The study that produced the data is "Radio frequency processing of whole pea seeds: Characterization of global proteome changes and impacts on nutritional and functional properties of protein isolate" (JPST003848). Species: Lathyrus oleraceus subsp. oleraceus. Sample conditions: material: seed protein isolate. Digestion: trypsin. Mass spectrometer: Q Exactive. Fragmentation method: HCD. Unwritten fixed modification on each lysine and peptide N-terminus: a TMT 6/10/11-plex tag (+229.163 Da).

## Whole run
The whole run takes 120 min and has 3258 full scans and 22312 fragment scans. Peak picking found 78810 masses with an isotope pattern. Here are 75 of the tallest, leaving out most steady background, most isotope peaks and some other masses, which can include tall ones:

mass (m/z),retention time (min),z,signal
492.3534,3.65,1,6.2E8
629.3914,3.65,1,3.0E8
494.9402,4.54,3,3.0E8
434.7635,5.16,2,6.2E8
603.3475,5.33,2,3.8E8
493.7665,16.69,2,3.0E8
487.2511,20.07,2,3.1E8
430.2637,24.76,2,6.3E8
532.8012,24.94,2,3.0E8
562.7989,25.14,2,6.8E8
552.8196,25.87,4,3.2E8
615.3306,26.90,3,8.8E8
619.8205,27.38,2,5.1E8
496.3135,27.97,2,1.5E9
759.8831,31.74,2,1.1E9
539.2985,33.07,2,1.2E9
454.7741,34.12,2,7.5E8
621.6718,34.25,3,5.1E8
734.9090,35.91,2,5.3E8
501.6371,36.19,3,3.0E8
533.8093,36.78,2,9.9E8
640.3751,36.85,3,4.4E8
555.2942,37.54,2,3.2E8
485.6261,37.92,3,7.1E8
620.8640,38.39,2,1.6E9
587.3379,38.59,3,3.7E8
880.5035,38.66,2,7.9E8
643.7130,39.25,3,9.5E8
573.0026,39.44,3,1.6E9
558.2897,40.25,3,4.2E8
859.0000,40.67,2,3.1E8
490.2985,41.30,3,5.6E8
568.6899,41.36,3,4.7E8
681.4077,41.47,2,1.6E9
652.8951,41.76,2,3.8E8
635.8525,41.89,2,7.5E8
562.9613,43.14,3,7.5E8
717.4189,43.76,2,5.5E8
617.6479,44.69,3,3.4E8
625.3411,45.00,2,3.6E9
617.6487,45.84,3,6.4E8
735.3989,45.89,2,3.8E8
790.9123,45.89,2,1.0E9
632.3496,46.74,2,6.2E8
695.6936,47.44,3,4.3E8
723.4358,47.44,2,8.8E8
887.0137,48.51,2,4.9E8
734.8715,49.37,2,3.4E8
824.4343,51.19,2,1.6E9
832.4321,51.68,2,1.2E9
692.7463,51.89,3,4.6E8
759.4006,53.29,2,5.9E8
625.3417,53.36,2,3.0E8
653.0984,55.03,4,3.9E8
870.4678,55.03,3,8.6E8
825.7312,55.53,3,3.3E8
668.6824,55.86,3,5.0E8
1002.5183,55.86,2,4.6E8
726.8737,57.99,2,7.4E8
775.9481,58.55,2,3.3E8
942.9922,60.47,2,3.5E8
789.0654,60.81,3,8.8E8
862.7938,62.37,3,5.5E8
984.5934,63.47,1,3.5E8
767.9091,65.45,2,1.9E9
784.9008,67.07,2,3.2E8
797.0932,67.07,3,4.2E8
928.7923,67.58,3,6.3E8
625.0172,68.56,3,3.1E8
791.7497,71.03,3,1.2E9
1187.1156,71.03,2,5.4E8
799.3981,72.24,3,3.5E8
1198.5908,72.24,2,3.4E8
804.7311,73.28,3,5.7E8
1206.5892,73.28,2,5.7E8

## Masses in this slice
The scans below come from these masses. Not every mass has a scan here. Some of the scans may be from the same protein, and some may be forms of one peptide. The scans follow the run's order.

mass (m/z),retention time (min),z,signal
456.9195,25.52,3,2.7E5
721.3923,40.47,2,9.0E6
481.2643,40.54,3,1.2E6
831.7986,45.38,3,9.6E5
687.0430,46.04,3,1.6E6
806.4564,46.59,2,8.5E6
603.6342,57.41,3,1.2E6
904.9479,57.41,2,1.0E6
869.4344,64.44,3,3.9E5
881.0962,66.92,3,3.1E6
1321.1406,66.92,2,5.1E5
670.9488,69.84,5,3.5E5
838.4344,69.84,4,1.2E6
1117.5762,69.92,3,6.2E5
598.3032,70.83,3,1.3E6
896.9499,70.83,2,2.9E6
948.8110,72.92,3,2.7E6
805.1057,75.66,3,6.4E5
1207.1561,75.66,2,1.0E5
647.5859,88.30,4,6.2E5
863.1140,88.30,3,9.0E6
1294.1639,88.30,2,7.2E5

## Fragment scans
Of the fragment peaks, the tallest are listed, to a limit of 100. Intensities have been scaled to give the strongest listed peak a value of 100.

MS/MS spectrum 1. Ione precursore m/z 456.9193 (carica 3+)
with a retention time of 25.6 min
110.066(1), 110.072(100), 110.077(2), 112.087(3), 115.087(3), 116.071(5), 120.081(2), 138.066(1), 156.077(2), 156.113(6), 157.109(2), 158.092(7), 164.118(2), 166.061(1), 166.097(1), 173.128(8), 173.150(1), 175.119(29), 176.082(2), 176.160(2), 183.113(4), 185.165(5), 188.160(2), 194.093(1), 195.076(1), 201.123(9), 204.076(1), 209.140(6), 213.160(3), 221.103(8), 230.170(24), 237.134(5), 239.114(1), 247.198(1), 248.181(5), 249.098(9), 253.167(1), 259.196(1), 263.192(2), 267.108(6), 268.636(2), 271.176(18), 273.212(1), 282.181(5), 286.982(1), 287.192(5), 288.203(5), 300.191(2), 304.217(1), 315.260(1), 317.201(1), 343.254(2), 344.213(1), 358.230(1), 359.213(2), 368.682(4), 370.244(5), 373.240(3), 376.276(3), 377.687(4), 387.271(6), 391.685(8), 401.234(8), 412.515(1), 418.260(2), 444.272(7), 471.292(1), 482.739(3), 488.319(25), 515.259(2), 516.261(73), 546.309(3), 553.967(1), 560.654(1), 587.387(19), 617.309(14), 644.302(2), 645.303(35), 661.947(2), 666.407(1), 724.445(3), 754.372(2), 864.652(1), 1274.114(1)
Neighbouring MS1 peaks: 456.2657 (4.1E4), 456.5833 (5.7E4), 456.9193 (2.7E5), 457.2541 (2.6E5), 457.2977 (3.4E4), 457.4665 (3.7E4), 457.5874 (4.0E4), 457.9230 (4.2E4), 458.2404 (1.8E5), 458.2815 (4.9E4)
What each peak is: 110.072: imm(H) | 112.087: imm(R-NH3) | 157.109: y1-H2O | 158.092: y1-NH3 | 173.128: internal VT-CO | 175.119: y1 | 183.113: internal VT-H2O | 185.165: internal VI-CO | 201.123: internal VT | 209.140: internal HV-CO | 213.160: internal VI | 230.170: cleaved tag | 237.134: internal HV | 239.114: internal EH-CO | 249.098: internal EH-H2O | 259.196: a1 | 267.108: internal EH | 271.176: y2-NH3 | 282.181: internal VTV-H2O | 287.192: b1 | 288.203: y2 | 300.191: internal VTV | 370.244: y3-NH3 | 373.240: a2 | 387.271: y3 | 391.685: b5++ | 401.234: b2 | 471.292: y4-NH3 | 482.739: b7-H2O++ | 488.319: y4 | 516.261: b3 | 587.387: y5 | 617.309: a4 | 645.303: b4 | 724.445: y6
Candidate peptides:
* GNDEHVTVIR - 99%
Source protein: a variant or close relative of 14-3-3-like protein (P46266)

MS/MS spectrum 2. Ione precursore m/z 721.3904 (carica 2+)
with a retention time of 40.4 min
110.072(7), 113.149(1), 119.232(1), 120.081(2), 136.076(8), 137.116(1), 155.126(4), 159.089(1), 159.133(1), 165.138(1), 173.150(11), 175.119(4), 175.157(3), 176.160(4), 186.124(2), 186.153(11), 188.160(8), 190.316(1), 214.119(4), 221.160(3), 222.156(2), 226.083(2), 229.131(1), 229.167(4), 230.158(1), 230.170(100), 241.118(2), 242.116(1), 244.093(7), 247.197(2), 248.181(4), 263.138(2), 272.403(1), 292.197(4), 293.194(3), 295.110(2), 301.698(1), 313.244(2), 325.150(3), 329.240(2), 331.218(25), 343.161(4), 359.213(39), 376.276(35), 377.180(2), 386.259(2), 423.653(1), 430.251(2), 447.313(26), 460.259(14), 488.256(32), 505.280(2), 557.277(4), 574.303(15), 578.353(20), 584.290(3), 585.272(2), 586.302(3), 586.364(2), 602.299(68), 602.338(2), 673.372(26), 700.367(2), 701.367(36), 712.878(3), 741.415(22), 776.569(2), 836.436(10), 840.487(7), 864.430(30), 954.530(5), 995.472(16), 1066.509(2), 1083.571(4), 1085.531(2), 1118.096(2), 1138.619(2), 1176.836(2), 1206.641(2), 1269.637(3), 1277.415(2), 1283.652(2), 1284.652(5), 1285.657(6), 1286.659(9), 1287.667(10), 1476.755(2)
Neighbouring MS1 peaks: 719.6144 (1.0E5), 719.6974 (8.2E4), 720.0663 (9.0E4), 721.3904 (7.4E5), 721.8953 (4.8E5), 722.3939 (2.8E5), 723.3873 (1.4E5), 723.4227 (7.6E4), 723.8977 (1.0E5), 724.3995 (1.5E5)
What each peak is: 136.076: imm(Y) | 186.124: internal NV-CO | 214.119: internal NV | 226.083: internal EN-H2O | 230.170: cleaved tag | 244.093: internal EN | 263.138: internal VY | 295.110: internal YM | 325.150: internal ENV-H2O | 331.218: a1 | 343.161: internal ENV | 359.213: b1 | 376.276: y1 | 377.180: internal NVY | 447.313: y2 | 460.259: a2 | 488.256: b2 | 574.303: a3 | 578.353: y3 | 584.290: b3-H2O | 585.272: b3-NH3 | 602.299: b3 | 673.372: a4 | 701.367: b4 | 712.878: precursor-NH3++ | 741.415: y4 | 836.436: a5 | 840.487: y5 | 864.430: b5 | 954.530: y6 | 995.472: b6 | 1066.509: b7 | 1083.571: y7
Candidate peptides:
* EENVYMAK - 99%
Source protein: 14-3-3-like protein (P46266)

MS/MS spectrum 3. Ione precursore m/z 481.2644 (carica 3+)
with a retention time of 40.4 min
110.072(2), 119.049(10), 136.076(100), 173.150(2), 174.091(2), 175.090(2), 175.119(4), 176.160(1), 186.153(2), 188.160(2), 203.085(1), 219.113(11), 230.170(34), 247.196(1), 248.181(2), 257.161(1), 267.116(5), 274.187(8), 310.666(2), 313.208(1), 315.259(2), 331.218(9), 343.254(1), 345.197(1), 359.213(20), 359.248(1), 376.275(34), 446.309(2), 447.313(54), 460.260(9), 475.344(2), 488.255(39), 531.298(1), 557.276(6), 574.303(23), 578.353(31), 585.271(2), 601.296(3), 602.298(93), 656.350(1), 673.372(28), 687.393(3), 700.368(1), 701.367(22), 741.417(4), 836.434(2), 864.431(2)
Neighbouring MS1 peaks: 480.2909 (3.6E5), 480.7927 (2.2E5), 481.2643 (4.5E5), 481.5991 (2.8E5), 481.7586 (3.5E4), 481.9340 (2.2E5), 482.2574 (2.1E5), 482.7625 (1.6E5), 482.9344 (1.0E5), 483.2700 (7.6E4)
Same neutral mass as scan 2, in a different charge state and at about the same time. The peaks in common include that scan's b2, b3, b4, b5, y1, y2, y3 and y4.
What each peak is: 136.076: imm(Y) | 175.090: internal MA-CO | 203.085: internal MA | 230.170: cleaved tag | 331.218: a1 | 359.213: b1 | 359.248: y1-NH3 | 376.275: y1 | 447.313: y2 | 460.260: a2 | 488.255: b2 | 574.303: a3 | 578.353: y3 | 585.271: b3-NH3 | 602.298: b3 | 673.372: a4 | 701.367: b4 | 741.417: y4 | 836.434: a5 | 864.431: b5
Candidate peptides:
* EENVYMAK - 99%
Source protein: 14-3-3-like protein (P46266)

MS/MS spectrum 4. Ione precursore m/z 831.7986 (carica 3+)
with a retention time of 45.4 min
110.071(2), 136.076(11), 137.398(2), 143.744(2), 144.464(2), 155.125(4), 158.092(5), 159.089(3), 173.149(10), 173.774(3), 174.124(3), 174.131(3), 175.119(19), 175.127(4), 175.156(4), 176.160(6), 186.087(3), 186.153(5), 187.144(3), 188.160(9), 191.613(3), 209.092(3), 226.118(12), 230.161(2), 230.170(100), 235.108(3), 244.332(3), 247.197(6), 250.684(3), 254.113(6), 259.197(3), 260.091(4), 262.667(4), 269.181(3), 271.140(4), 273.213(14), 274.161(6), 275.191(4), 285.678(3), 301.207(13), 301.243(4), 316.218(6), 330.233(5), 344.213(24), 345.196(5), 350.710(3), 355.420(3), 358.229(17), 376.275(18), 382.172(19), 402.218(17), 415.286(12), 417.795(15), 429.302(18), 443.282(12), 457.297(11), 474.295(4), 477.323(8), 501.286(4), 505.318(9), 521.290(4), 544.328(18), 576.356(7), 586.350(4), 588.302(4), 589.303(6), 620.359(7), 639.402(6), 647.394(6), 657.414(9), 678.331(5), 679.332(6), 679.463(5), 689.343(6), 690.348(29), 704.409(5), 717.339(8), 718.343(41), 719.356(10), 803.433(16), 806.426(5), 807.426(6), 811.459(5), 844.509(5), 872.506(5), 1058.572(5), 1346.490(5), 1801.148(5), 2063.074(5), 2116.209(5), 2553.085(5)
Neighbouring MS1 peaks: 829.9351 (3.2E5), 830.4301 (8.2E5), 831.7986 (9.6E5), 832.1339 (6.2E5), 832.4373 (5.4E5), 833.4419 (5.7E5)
What each peak is: 230.161: y2-H2O++ | 230.170: cleaved tag | 316.218: a1 | 344.213: b1 | 376.275: y1 | 415.286: a2 | 417.795: y3++ | 443.282: b2 | 477.323: y2 | 544.328: b3 | 639.402: b4-H2O | 657.414: b4 | 844.509: a6 | 872.506: b6 | 1058.572: b8
Candidate peptides:
* NVTITNADGVEEADKTK via the M+1 peak - 99%
Source protein: Glucose-1-phosphate adenylyltransferase (KIW84_050524, A0A9D4WIQ9)

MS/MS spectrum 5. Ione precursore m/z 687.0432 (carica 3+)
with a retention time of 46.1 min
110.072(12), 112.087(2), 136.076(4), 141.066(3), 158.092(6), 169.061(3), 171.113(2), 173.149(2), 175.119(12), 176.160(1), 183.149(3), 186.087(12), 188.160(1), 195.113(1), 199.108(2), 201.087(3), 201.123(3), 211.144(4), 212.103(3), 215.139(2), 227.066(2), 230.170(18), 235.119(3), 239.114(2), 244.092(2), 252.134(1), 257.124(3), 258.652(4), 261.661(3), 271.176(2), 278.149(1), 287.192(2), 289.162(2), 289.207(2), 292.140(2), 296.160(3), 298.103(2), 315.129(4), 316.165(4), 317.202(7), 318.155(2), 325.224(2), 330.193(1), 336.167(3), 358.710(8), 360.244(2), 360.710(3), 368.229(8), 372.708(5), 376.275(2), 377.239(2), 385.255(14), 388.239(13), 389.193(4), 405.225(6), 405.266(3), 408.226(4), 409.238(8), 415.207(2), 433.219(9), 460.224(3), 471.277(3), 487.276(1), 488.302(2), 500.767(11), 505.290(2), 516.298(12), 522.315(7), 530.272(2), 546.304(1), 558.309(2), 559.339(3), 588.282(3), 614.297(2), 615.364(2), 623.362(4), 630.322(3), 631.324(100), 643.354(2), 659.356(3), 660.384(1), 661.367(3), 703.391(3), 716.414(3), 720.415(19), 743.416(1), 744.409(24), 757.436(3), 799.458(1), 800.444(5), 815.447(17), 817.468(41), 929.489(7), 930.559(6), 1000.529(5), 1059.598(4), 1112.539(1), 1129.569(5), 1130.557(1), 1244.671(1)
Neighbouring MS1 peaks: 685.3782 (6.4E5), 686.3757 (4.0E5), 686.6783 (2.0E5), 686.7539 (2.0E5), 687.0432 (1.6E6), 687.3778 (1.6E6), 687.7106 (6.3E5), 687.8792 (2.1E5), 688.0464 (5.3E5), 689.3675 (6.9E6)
What each peak is: 110.072: imm(H) | 112.087: imm(R-NH3) | 158.092: y1-NH3 | 171.113: internal PT-CO | 175.119: y1 | 183.149: internal LP-CO | 186.087: internal AN | 195.113: internal PP | 199.108: internal PT | 201.087: internal AE | 211.144: internal LP | 230.170: cleaved tag | 235.119: internal HP | 239.114: internal TH | 244.092: internal QD | 257.124: internal ANA | 261.661: y4++ | 271.176: y2-NH3 | 278.149: internal PPT-H2O | 289.207: a1 | 296.160: internal PPT | 315.129: internal AQD | 317.202: b1 | 318.155: internal PTH-H2O | 336.167: internal PTH | 360.244: a2 | 360.710: y6++ | 368.229: y3-NH3 | 385.255: y3 | 388.239: b2 | 409.238: y7++ | 433.219: internal PPTH | 488.302: a3 | 505.290: y4-NH3 | 516.298: b3 | 522.315: y4 | 530.272: internal PPTHP | 546.304: internal PTHPI | 614.297: b4-NH3 | 623.362: y5 | 631.324: b4 | 643.354: internal PPTHPI | 703.391: y6-NH3 | 716.414: a5 | 720.415: y6 | 744.409: b5 | 799.458: y7-H2O | 800.444: y7-NH3 | 815.447: b6 | 817.468: y7 | 929.489: b7 | 930.559: y8 | 1000.529: b8 | 1059.598: y9 | 1112.539: b9-NH3 | 1129.569: b9 | 1244.671: y11
Candidate peptides:
* SAQDIANAELPPTHPIR - 99%
Source protein: 14-3-3-like protein (P46266)

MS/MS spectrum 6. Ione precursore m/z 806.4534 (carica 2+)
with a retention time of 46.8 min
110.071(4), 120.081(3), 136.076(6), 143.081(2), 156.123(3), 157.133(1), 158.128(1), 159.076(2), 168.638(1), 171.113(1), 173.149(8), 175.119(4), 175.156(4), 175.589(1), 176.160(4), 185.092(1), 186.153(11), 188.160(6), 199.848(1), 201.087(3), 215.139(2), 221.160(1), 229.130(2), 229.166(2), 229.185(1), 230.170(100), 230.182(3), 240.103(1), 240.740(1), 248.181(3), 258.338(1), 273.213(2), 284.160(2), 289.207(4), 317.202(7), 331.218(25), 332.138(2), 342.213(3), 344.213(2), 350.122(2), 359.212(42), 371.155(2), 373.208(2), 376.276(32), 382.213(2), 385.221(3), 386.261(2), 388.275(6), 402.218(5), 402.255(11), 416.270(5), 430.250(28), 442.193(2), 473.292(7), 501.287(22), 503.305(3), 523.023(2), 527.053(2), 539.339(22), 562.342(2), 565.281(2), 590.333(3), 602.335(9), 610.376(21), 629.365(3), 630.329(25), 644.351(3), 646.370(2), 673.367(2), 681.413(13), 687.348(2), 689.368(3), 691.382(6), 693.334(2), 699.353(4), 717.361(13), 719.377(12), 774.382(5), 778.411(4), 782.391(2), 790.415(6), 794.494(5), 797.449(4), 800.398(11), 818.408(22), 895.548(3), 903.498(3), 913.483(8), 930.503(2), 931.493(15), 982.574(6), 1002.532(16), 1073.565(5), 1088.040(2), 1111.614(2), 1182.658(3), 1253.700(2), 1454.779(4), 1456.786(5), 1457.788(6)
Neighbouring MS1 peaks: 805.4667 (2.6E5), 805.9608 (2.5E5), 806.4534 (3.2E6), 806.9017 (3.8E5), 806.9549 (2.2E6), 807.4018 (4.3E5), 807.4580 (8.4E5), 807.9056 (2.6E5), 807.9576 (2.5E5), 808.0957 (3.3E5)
What each peak is: 136.076: imm(Y) | 143.081: internal AA | 201.087: internal AE | 215.139: internal TL | 230.170: cleaved tag | 331.218: a1 | 359.212: b1 | 373.208: internal STLA | 376.276: y1 | 402.255: a2 | 430.250: b2 | 473.292: a3 | 501.287: b3 | 539.339: y2 | 602.335: a4 | 610.376: y3 | 630.329: b4 | 681.413: y4 | 689.368: a5 | 699.353: b5-H2O | 717.361: b5 | 790.415: a6 | 794.494: y5 | 797.449: precursor-H2O++ | 800.398: b6-H2O | 818.408: b6 | 895.548: y6 | 903.498: a7 | 913.483: b7-H2O | 931.493: b7 | 982.574: y7 | 1002.532: b8 | 1073.565: b9 | 1111.614: y8 | 1182.658: y9 | 1253.700: y10
Candidate peptides:
* EAAESTLAAYK - 99%
Source protein: a variant or close relative of 14-3-3-like protein (P46266)

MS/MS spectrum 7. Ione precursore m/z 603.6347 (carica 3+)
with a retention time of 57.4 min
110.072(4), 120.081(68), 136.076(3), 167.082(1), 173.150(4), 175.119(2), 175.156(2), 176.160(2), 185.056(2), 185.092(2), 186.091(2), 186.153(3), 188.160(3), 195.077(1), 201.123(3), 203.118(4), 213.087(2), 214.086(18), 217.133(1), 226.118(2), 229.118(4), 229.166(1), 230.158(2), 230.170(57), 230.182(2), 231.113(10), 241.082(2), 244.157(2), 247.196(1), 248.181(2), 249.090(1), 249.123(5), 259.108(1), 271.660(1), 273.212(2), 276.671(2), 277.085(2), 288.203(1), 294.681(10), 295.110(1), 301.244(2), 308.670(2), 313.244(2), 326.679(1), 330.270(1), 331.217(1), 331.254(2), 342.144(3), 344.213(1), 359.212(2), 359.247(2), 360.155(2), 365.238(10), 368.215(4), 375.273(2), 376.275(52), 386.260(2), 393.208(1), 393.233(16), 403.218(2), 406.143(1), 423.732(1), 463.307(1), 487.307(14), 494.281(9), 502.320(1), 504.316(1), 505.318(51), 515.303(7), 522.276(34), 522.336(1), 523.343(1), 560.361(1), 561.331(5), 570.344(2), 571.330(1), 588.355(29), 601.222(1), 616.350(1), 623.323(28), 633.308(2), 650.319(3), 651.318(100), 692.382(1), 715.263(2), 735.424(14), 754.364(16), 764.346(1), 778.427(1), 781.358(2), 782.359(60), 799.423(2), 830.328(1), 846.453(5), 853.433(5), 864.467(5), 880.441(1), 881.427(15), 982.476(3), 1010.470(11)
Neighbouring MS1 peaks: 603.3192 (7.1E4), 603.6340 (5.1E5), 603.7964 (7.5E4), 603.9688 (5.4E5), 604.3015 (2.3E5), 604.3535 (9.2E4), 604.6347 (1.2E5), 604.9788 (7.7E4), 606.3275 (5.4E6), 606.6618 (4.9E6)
What each peak is: 120.081: imm(F) | 136.076: imm(Y) | 201.123: internal VE-CO | 229.118: internal VE | 230.170: cleaved tag | 244.157: y2-H2O++ | 249.090: internal M[+15.9949]E-CO | 277.085: internal M[+15.9949]E | 294.681: y3-CH4SO++ | 295.110: internal FM[+15.9949] | 326.679: y3++ | 359.247: y1-NH3 | 360.155: internal EMV | 365.238: a1 | 376.275: y1 | 393.233: b1 | 487.307: y2-H2O | 494.281: a2 | 505.318: y2 | 522.276: b2 | 588.355: y3-CH4SO | 623.323: a3 | 633.308: b3-H2O | 651.318: b3 | 735.424: y4-CH4SO | 754.364: a4 | 764.346: b4-H2O | 782.359: b4 | 799.423: y4 | 853.433: a5 | 864.467: y5-CH4SO | 881.427: b5 | 982.476: a6 | 1010.470: b6
Candidate peptides:
* YEEMVEFM[+15.9949]EK - 99%
Source protein: 14-3-3-like protein (P46266)

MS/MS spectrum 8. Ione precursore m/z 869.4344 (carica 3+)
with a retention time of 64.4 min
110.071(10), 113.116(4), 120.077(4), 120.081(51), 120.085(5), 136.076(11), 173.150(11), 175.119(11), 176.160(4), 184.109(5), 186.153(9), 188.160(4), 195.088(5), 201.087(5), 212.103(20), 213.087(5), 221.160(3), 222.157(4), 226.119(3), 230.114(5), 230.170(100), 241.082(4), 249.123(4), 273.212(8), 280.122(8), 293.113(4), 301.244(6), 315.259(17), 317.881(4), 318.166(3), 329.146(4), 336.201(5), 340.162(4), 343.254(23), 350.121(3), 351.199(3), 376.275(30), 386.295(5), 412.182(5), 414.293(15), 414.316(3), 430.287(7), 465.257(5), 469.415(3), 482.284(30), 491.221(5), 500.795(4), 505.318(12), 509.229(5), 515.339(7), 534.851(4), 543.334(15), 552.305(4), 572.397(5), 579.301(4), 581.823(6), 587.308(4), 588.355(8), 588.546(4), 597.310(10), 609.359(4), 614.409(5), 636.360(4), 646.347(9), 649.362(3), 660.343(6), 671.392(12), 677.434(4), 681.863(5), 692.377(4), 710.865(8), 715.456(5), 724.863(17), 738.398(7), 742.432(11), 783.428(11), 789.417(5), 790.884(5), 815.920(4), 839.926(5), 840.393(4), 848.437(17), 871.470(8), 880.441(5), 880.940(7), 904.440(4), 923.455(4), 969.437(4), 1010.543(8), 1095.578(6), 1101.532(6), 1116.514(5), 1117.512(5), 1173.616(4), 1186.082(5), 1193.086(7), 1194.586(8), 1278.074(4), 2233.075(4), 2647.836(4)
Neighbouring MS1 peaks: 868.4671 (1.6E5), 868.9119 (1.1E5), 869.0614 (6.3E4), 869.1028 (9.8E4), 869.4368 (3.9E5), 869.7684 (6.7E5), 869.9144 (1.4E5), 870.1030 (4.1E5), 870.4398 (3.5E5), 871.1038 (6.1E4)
What each peak is: 120.081: imm(F) | 136.076: imm(Y) | 230.170: cleaved tag | 315.259: a1 | 329.146: internal AEQ | 343.254: b1 | 376.275: y1 | 386.295: a2 | 414.293: b2 | 505.318: y2 | 515.339: a3 | 543.334: b3 | 587.308: b8-NH3++ | 636.360: y3 | 660.343: b9++ | 671.392: b4 | 724.863: b10++ | 742.432: b5 | 783.428: y4 | 871.470: b6 | 1010.543: b7-NH3 | 1173.616: b8-NH3
Candidate peptides:
* LAEQAERYEEM[+15.9949]VEFMEK - 95%
Source protein: 14-3-3-like protein (P46266)

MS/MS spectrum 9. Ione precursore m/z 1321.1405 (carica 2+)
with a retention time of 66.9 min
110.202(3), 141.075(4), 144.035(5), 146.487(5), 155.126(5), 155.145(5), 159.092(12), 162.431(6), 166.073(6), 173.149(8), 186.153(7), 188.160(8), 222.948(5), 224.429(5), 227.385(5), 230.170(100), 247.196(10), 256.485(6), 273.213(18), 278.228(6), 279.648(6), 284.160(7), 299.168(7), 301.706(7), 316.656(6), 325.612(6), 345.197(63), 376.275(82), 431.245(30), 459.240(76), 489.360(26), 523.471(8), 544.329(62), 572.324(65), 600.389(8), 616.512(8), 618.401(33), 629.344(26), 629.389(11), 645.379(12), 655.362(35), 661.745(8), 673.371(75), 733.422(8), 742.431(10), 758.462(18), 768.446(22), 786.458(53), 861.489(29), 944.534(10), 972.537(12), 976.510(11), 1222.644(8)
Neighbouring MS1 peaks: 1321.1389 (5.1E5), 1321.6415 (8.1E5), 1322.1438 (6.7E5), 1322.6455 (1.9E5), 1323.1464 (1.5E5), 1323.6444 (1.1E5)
What each peak is: 159.092: imm(W) | 230.170: cleaved tag | 345.197: b1 | 376.275: y1 | 431.245: a2 | 459.240: b2 | 489.360: y2 | 544.329: a3 | 572.324: b3 | 600.389: y3-H2O | 618.401: y3 | 645.379: a4 | 655.362: b4-H2O | 673.371: b4 | 733.422: y4 | 758.462: a5 | 768.446: b5-H2O | 786.458: b5 | 861.489: y6 | 944.534: a6 | 972.537: b6 | 976.510: y7
Candidate peptides:
* DNLTLWTSDM[+15.9949]QDDGADEIK - 99%
Source protein: 14-3-3-like protein (P46266)

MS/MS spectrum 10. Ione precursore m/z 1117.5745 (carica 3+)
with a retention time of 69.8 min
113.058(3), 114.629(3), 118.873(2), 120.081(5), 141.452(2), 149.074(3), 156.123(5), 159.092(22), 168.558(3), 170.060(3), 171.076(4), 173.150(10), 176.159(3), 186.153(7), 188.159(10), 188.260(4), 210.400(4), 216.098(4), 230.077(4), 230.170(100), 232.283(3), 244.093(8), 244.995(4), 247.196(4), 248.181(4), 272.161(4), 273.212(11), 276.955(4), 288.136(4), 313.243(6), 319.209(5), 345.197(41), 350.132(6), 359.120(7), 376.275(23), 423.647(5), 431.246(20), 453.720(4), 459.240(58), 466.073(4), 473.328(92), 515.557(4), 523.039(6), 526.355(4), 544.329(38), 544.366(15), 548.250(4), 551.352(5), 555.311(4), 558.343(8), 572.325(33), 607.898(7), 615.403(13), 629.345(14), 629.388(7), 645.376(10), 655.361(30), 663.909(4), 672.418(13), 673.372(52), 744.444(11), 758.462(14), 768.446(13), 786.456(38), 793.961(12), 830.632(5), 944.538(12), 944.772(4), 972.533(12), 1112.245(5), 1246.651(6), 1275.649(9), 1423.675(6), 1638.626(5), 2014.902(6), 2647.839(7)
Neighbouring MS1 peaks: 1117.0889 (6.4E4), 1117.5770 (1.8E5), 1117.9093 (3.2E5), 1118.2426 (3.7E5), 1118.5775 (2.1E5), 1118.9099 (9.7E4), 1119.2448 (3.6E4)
Compared with scan 9, this peptide measures about 709.44 Da heavier. The peaks in common include scan 9's b1, b2, b3, b4, b5, b6 and y1.
What each peak is: 159.092: imm(W) | 216.098: internal QD-CO | 230.170: cleaved tag | 244.093: internal QD | 288.136: internal WT | 345.197: b1 | 359.120: internal QDD | 376.275: y1 | 431.246: a2 | 459.240: b2 | 473.328: y2 | 526.355: y3-H2O | 544.329: a3 | 544.366: y3 | 551.352: y6++ | 558.343: internal KEA | 572.325: b3 | 607.898: y7++ | 615.403: y4 | 645.376: a4 | 655.361: b4-H2O | 663.909: y8-NH3++ | 672.418: y8++ | 673.372: b4 | 744.444: y5 | 758.462: a5 | 768.446: b5-H2O | 786.456: b5 | 793.961: y11++ | 944.538: a6 | 972.533: b6 | 1275.649: b9
Candidate peptides:
* DNLTLWTSDMQDDGADEIKEAAPK - 99%
Source protein: 14-3-3-like protein (P46266)

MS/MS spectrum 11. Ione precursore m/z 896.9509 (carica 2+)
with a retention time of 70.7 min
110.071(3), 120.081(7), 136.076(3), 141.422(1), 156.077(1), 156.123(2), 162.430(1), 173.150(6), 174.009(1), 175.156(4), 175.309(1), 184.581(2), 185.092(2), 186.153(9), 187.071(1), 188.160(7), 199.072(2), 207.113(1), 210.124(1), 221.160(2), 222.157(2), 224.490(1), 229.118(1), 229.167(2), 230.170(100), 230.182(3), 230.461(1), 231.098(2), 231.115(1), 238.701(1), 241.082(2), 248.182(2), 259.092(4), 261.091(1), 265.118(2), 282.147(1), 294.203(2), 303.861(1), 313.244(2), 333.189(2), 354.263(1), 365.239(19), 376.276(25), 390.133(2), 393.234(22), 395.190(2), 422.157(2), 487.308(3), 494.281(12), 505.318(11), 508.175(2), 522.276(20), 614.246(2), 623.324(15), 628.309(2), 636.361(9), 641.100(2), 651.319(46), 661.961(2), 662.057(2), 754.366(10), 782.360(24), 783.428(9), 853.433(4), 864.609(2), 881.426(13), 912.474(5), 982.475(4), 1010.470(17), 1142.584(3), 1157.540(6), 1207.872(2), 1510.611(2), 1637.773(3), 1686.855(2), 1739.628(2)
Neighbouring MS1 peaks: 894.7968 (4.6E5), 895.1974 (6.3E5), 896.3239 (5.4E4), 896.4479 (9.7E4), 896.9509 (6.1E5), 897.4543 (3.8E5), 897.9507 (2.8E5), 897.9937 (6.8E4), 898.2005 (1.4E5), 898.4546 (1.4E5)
Compared with scan 7, this peptide measures about 16.00 Da lighter. Recurring here: scan 7's b1, b2, b3, b4, b5, b6, y1 and y2. Shifted by that mass: that scan's y4 to 783.428.
What each peak is: 120.081: imm(F) | 136.076: imm(Y) | 229.118: internal VE | 230.170: cleaved tag | 231.098: internal EE-CO | 231.115: internal MV | 241.082: internal EE-H2O | 259.092: internal EE | 261.091: internal EM | 365.239: a1 | 376.276: y1 | 390.133: internal EEM | 393.234: b1 | 487.308: y2-H2O | 494.281: a2 | 505.318: y2 | 522.276: b2 | 623.324: a3 | 636.361: y3 | 651.319: b3 | 754.366: a4 | 782.360: b4 | 783.428: y4 | 853.433: a5 | 881.426: b5 | 912.474: y5 | 982.475: a6 | 1010.470: b6 | 1142.584: y7 | 1157.540: b7
Candidate peptides:
* YEEMVEFMEK - 99%
Source protein: 14-3-3-like protein (P46266)

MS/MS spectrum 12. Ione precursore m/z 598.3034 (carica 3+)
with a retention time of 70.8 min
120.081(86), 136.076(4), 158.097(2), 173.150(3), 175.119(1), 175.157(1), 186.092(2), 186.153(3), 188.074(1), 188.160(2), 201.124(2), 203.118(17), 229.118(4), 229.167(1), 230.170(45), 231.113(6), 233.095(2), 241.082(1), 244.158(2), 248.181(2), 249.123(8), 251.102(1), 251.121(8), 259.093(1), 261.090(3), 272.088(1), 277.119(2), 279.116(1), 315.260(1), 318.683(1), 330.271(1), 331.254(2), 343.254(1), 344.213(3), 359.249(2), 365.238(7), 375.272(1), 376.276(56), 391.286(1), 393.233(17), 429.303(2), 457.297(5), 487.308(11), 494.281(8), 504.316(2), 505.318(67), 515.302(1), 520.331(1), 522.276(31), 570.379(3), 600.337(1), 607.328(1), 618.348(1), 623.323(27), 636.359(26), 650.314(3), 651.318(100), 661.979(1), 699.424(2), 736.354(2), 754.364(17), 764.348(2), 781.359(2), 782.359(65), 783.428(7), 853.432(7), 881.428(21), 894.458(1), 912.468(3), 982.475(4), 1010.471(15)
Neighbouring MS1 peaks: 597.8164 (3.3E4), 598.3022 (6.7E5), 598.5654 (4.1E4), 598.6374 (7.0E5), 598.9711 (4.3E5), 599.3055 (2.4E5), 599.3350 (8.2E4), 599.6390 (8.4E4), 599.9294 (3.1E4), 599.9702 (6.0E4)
Same neutral mass as scan 11, in a different charge state and at about the same time. The peaks in common include scan 11's b4, b5, b6, y1, y2, y3, y4 and y5.
What each peak is: 120.081: imm(F) | 136.076: imm(Y) | 201.124: internal VE-CO | 229.118: internal VE | 230.170: cleaved tag | 233.095: internal EM-CO | 241.082: internal EE-H2O | 244.158: y2-H2O++ | 249.123: internal EF-CO | 251.121: internal FM-CO | 259.093: internal EE | 261.090: internal EM | 277.119: internal EF | 279.116: internal FM | 318.683: y3++ | 359.249: y1-NH3 | 365.238: a1 | 376.276: y1 | 393.233: b1 | 487.308: y2-H2O | 494.281: a2 | 505.318: y2 | 522.276: b2 | 618.348: y3-H2O | 623.323: a3 | 636.359: y3 | 651.318: b3 | 754.364: a4 | 764.348: b4-H2O | 782.359: b4 | 783.428: y4 | 853.432: a5 | 881.428: b5 | 894.458: y5-H2O | 912.468: y5 | 982.475: a6 | 1010.471: b6
Candidate peptides:
* YEEMVEFMEK - 99%
Source protein: 14-3-3-like protein (P46266)

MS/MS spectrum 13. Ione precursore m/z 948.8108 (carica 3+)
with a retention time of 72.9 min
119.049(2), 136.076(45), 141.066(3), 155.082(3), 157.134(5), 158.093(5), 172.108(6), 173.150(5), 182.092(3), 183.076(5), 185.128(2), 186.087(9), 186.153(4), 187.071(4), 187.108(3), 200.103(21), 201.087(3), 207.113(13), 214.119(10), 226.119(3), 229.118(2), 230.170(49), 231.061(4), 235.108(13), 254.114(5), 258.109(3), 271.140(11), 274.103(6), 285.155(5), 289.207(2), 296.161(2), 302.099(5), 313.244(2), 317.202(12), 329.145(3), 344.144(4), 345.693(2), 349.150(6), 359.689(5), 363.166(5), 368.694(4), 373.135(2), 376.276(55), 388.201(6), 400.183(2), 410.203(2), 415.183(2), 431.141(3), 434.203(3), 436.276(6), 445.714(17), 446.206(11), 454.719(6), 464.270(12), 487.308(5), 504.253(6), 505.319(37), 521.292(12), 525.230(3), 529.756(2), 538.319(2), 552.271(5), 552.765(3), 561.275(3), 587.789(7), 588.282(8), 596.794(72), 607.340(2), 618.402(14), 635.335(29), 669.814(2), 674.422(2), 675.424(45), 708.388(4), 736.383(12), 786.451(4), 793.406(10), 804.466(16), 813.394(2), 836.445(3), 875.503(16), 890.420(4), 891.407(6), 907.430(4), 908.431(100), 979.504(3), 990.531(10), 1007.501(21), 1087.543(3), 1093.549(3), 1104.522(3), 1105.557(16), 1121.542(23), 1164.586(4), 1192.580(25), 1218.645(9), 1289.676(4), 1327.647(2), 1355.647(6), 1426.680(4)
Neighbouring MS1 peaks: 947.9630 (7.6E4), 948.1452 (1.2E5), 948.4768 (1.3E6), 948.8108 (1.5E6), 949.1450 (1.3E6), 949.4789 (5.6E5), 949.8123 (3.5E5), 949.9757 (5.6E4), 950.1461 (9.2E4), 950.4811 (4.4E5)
What each peak is: 136.076: imm(Y) | 157.134: internal AI-CO | 158.093: internal NA-CO | 172.108: internal AQ-CO | 183.076: internal AE-H2O | 185.128: internal AI | 186.087: internal NA | 187.071: internal DA | 200.103: internal AQ | 201.087: internal AE | 207.113: internal AY-CO | 214.119: internal VN | 229.118: internal ID | 230.170: cleaved tag | 231.061: internal DD | 235.108: internal AY | 258.109: internal AEG | 271.140: internal AQA | 274.103: internal TGD | 285.155: internal VNA | 289.207: a1 | 302.099: internal DDA | 317.202: b1 | 329.145: internal DVN | 344.144: internal IDD | 349.150: internal NAY | 363.166: internal YAQ | 373.135: internal DAEG | 376.276: y1 | 400.183: internal DVNA | 415.183: internal AIDD | 431.141: internal DDAE | 434.203: internal AYAQ | 436.276: a2 | 464.270: b2 | 487.308: y2-H2O | 505.319: y2 | 521.292: b3 | 607.340: a4 | 618.402: y3 | 635.335: b4 | 675.424: y4 | 708.388: a5 | 736.383: b5 | 786.451: y5-H2O | 793.406: b6 | 804.466: y5 | 875.503: y6 | 890.420: b7-H2O | 891.407: b7-NH3 | 908.431: b7 | 979.504: a8 | 990.531: y7 | 1007.501: b8 | 1087.543: y8-H2O | 1093.549: a9 | 1104.522: b9-NH3 | 1105.557: y8 | 1121.542: b9 | 1164.586: a10 | 1192.580: b10 | 1218.645: y9 | 1289.676: y10 | 1327.647: a11 | 1355.647: b11 | 1426.680: b12
Candidate peptides:
* SFGNTGDVNAYAQAIDDAEGLEK via the M+1 peak - 99%
Source protein: Importin subunit alpha (KIW84_014366, A0A9D5BN01)

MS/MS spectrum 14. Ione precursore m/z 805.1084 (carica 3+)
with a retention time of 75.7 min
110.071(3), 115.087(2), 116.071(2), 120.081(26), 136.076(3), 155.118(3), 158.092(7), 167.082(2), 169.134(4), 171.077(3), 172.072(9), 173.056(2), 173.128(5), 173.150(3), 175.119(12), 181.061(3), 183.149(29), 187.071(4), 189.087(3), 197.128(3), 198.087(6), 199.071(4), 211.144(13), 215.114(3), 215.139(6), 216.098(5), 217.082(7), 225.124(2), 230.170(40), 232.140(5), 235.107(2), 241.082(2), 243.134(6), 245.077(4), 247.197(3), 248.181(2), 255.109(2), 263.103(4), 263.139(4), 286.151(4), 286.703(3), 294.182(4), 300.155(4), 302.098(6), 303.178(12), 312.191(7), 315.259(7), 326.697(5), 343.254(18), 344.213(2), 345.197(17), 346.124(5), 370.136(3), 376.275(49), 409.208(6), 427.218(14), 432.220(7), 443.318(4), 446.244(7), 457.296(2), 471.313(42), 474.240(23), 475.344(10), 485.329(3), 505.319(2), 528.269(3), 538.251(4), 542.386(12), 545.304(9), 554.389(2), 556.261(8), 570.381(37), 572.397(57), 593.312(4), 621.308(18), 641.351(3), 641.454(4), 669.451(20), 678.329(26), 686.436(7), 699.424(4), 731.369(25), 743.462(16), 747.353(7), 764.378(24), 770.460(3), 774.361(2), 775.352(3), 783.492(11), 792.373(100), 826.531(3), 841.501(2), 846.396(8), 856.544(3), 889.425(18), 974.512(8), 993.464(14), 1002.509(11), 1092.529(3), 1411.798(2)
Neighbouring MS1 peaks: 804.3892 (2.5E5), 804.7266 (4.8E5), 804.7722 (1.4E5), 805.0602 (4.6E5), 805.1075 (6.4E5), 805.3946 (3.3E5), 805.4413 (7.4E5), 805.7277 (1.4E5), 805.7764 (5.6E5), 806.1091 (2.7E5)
What each peak is: 120.081: imm(F) | 169.134: internal PV-CO | 172.072: internal GN | 183.149: internal PI-CO | 189.087: internal TD-CO | 197.128: internal PV | 199.071: internal TD-H2O | 211.144: internal PI | 215.139: internal LT | 217.082: internal TD | 225.124: internal EL-H2O | 230.170: cleaved tag | 243.134: internal EL | 245.077: internal DE | 286.703: y3++ | 294.182: internal PLT-H2O | 300.155: internal ELG | 312.191: internal PLT | 345.197: b1 | 346.124: internal TDE | 376.275: y1 | 427.218: internal PLTD | 446.244: a2 | 474.240: b2 | 475.344: y2 | 554.389: y3-H2O | 556.261: internal PLTDE | 572.397: y3 | 593.312: a3 | 621.308: b3 | 678.329: b4 | 686.436: y4 | 743.462: y5 | 764.378: a5 | 774.361: b5-H2O | 775.352: b5-NH3 | 792.373: b5 | 856.544: y6 | 889.425: b6 | 974.512: a7 | 1002.509: b7 | 1411.798: y11
Candidate peptides:
* DEFGNPIPLTDELGNPVK - 99%
Source protein: Dehydrin (KIW84_050148, A0A9D4WGN3)

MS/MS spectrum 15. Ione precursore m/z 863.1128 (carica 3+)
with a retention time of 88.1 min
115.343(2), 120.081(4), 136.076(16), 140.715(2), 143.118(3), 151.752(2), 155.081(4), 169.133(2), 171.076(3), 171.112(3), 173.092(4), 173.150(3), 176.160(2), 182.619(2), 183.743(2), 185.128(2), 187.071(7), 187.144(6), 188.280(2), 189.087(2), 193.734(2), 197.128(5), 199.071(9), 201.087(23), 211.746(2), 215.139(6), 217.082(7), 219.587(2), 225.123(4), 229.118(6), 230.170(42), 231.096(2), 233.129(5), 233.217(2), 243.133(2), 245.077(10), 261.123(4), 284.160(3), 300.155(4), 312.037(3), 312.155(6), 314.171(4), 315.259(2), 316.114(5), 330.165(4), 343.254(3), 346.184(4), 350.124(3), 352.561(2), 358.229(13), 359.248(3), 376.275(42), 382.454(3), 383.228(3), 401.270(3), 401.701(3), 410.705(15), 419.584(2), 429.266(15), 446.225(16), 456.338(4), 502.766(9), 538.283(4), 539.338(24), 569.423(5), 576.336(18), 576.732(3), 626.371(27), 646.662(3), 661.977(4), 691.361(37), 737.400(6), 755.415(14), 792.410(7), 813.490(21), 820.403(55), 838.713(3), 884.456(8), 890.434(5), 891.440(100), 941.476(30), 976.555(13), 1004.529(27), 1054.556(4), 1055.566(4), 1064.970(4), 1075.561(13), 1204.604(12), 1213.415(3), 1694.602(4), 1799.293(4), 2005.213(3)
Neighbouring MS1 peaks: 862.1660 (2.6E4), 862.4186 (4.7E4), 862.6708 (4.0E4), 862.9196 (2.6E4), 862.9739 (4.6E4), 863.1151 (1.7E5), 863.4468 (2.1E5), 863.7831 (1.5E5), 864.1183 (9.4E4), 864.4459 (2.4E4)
What each peak is: 120.081: imm(F) | 136.076: imm(Y) | 143.118: internal LG-CO | 171.112: internal LG | 173.092: internal EA-CO | 185.128: internal AI | 187.071: internal GE | 187.144: internal TL-CO | 189.087: internal DT-CO | 197.128: internal TL-H2O | 199.071: internal DT-H2O | 201.087: internal EA | 215.139: internal TL | 217.082: internal DT | 225.123: internal EL-H2O | 229.118: internal LD | 230.170: cleaved tag | 243.133: internal EL | 245.077: internal DE | 300.155: internal LGE | 312.155: internal LDT-H2O | 314.171: internal EAI | 316.114: internal DEA | 330.165: internal LDT | 358.229: b1 | 359.248: y1-NH3 | 376.275: y1 | 401.270: a2 | 429.266: b2 | 539.338: y2 | 576.336: b3 | 626.371: y3 | 691.361: b4 | 737.400: y4-H2O | 755.415: y4 | 792.410: y12++ | 820.403: b5 | 884.456: y5 | 891.440: b6 | 941.476: y6 | 1004.529: b7 | 1054.556: y7 | 1055.566: y7 isotope | 1075.561: b8 | 1204.604: b9
Candidate peptides:
* QAFDEAIAELDTLGEESYK - 99%
Source protein: 14-3-3-like protein (P46266)

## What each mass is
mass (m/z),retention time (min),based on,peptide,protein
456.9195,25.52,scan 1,GNDEHVTVIR,a variant or close relative of 14-3-3-like protein (P46266)
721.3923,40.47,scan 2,EENVYMAK,14-3-3-like protein (P46266)
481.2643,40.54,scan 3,EENVYMAK,14-3-3-like protein (P46266)
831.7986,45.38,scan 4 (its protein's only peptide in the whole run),NVTITNADGVEEADKTK via the M+1 peak,Glucose-1-phosphate adenylyltransferase (A0A9D4WIQ9) (rests on one peptide)
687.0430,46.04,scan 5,SAQDIANAELPPTHPIR,14-3-3-like protein (P46266)
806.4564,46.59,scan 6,EAAESTLAAYK,a variant or close relative of 14-3-3-like protein (P46266)
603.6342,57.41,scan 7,YEEMVEFM[+15.9949]EK,14-3-3-like protein (P46266)
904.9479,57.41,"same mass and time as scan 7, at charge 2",YEEMVEFM[+15.9949]EK,14-3-3-like protein (P46266)
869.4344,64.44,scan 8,LAEQAERYEEM[+15.9949]VEFMEK,14-3-3-like protein (P46266)
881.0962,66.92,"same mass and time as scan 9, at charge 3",DNLTLWTSDM[+15.9949]QDDGADEIK,14-3-3-like protein (P46266)
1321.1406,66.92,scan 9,DNLTLWTSDM[+15.9949]QDDGADEIK,14-3-3-like protein (P46266)
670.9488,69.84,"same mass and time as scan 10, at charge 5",DNLTLWTSDMQDDGADEIKEAAPK,14-3-3-like protein (P46266)
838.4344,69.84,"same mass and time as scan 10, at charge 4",DNLTLWTSDMQDDGADEIKEAAPK,14-3-3-like protein (P46266)
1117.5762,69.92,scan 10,DNLTLWTSDMQDDGADEIKEAAPK,14-3-3-like protein (P46266)
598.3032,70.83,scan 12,YEEMVEFMEK,14-3-3-like protein (P46266)
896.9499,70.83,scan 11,YEEMVEFMEK,14-3-3-like protein (P46266)
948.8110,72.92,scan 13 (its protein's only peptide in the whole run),SFGNTGDVNAYAQAIDDAEGLEK via the M+1 peak,Importin subunit alpha (A0A9D5BN01) (rests on one peptide)
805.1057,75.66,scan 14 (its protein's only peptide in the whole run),DEFGNPIPLTDELGNPVK,Dehydrin (A0A9D4WGN3) (rests on one peptide)
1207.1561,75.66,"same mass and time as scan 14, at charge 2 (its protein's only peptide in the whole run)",DEFGNPIPLTDELGNPVK,Dehydrin (A0A9D4WGN3) (rests on one peptide)
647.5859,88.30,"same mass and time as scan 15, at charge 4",QAFDEAIAELDTLGEESYK,14-3-3-like protein (P46266)
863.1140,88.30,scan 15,QAFDEAIAELDTLGEESYK,14-3-3-like protein (P46266)
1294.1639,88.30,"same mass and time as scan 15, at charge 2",QAFDEAIAELDTLGEESYK,14-3-3-like protein (P46266)

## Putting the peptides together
- Scans 1, 2, 3, 5, 6, 7, 8, 9, 10, 11, 12 and 15: 9 peptides of 14-3-3-like protein (P46266) or of its close relatives.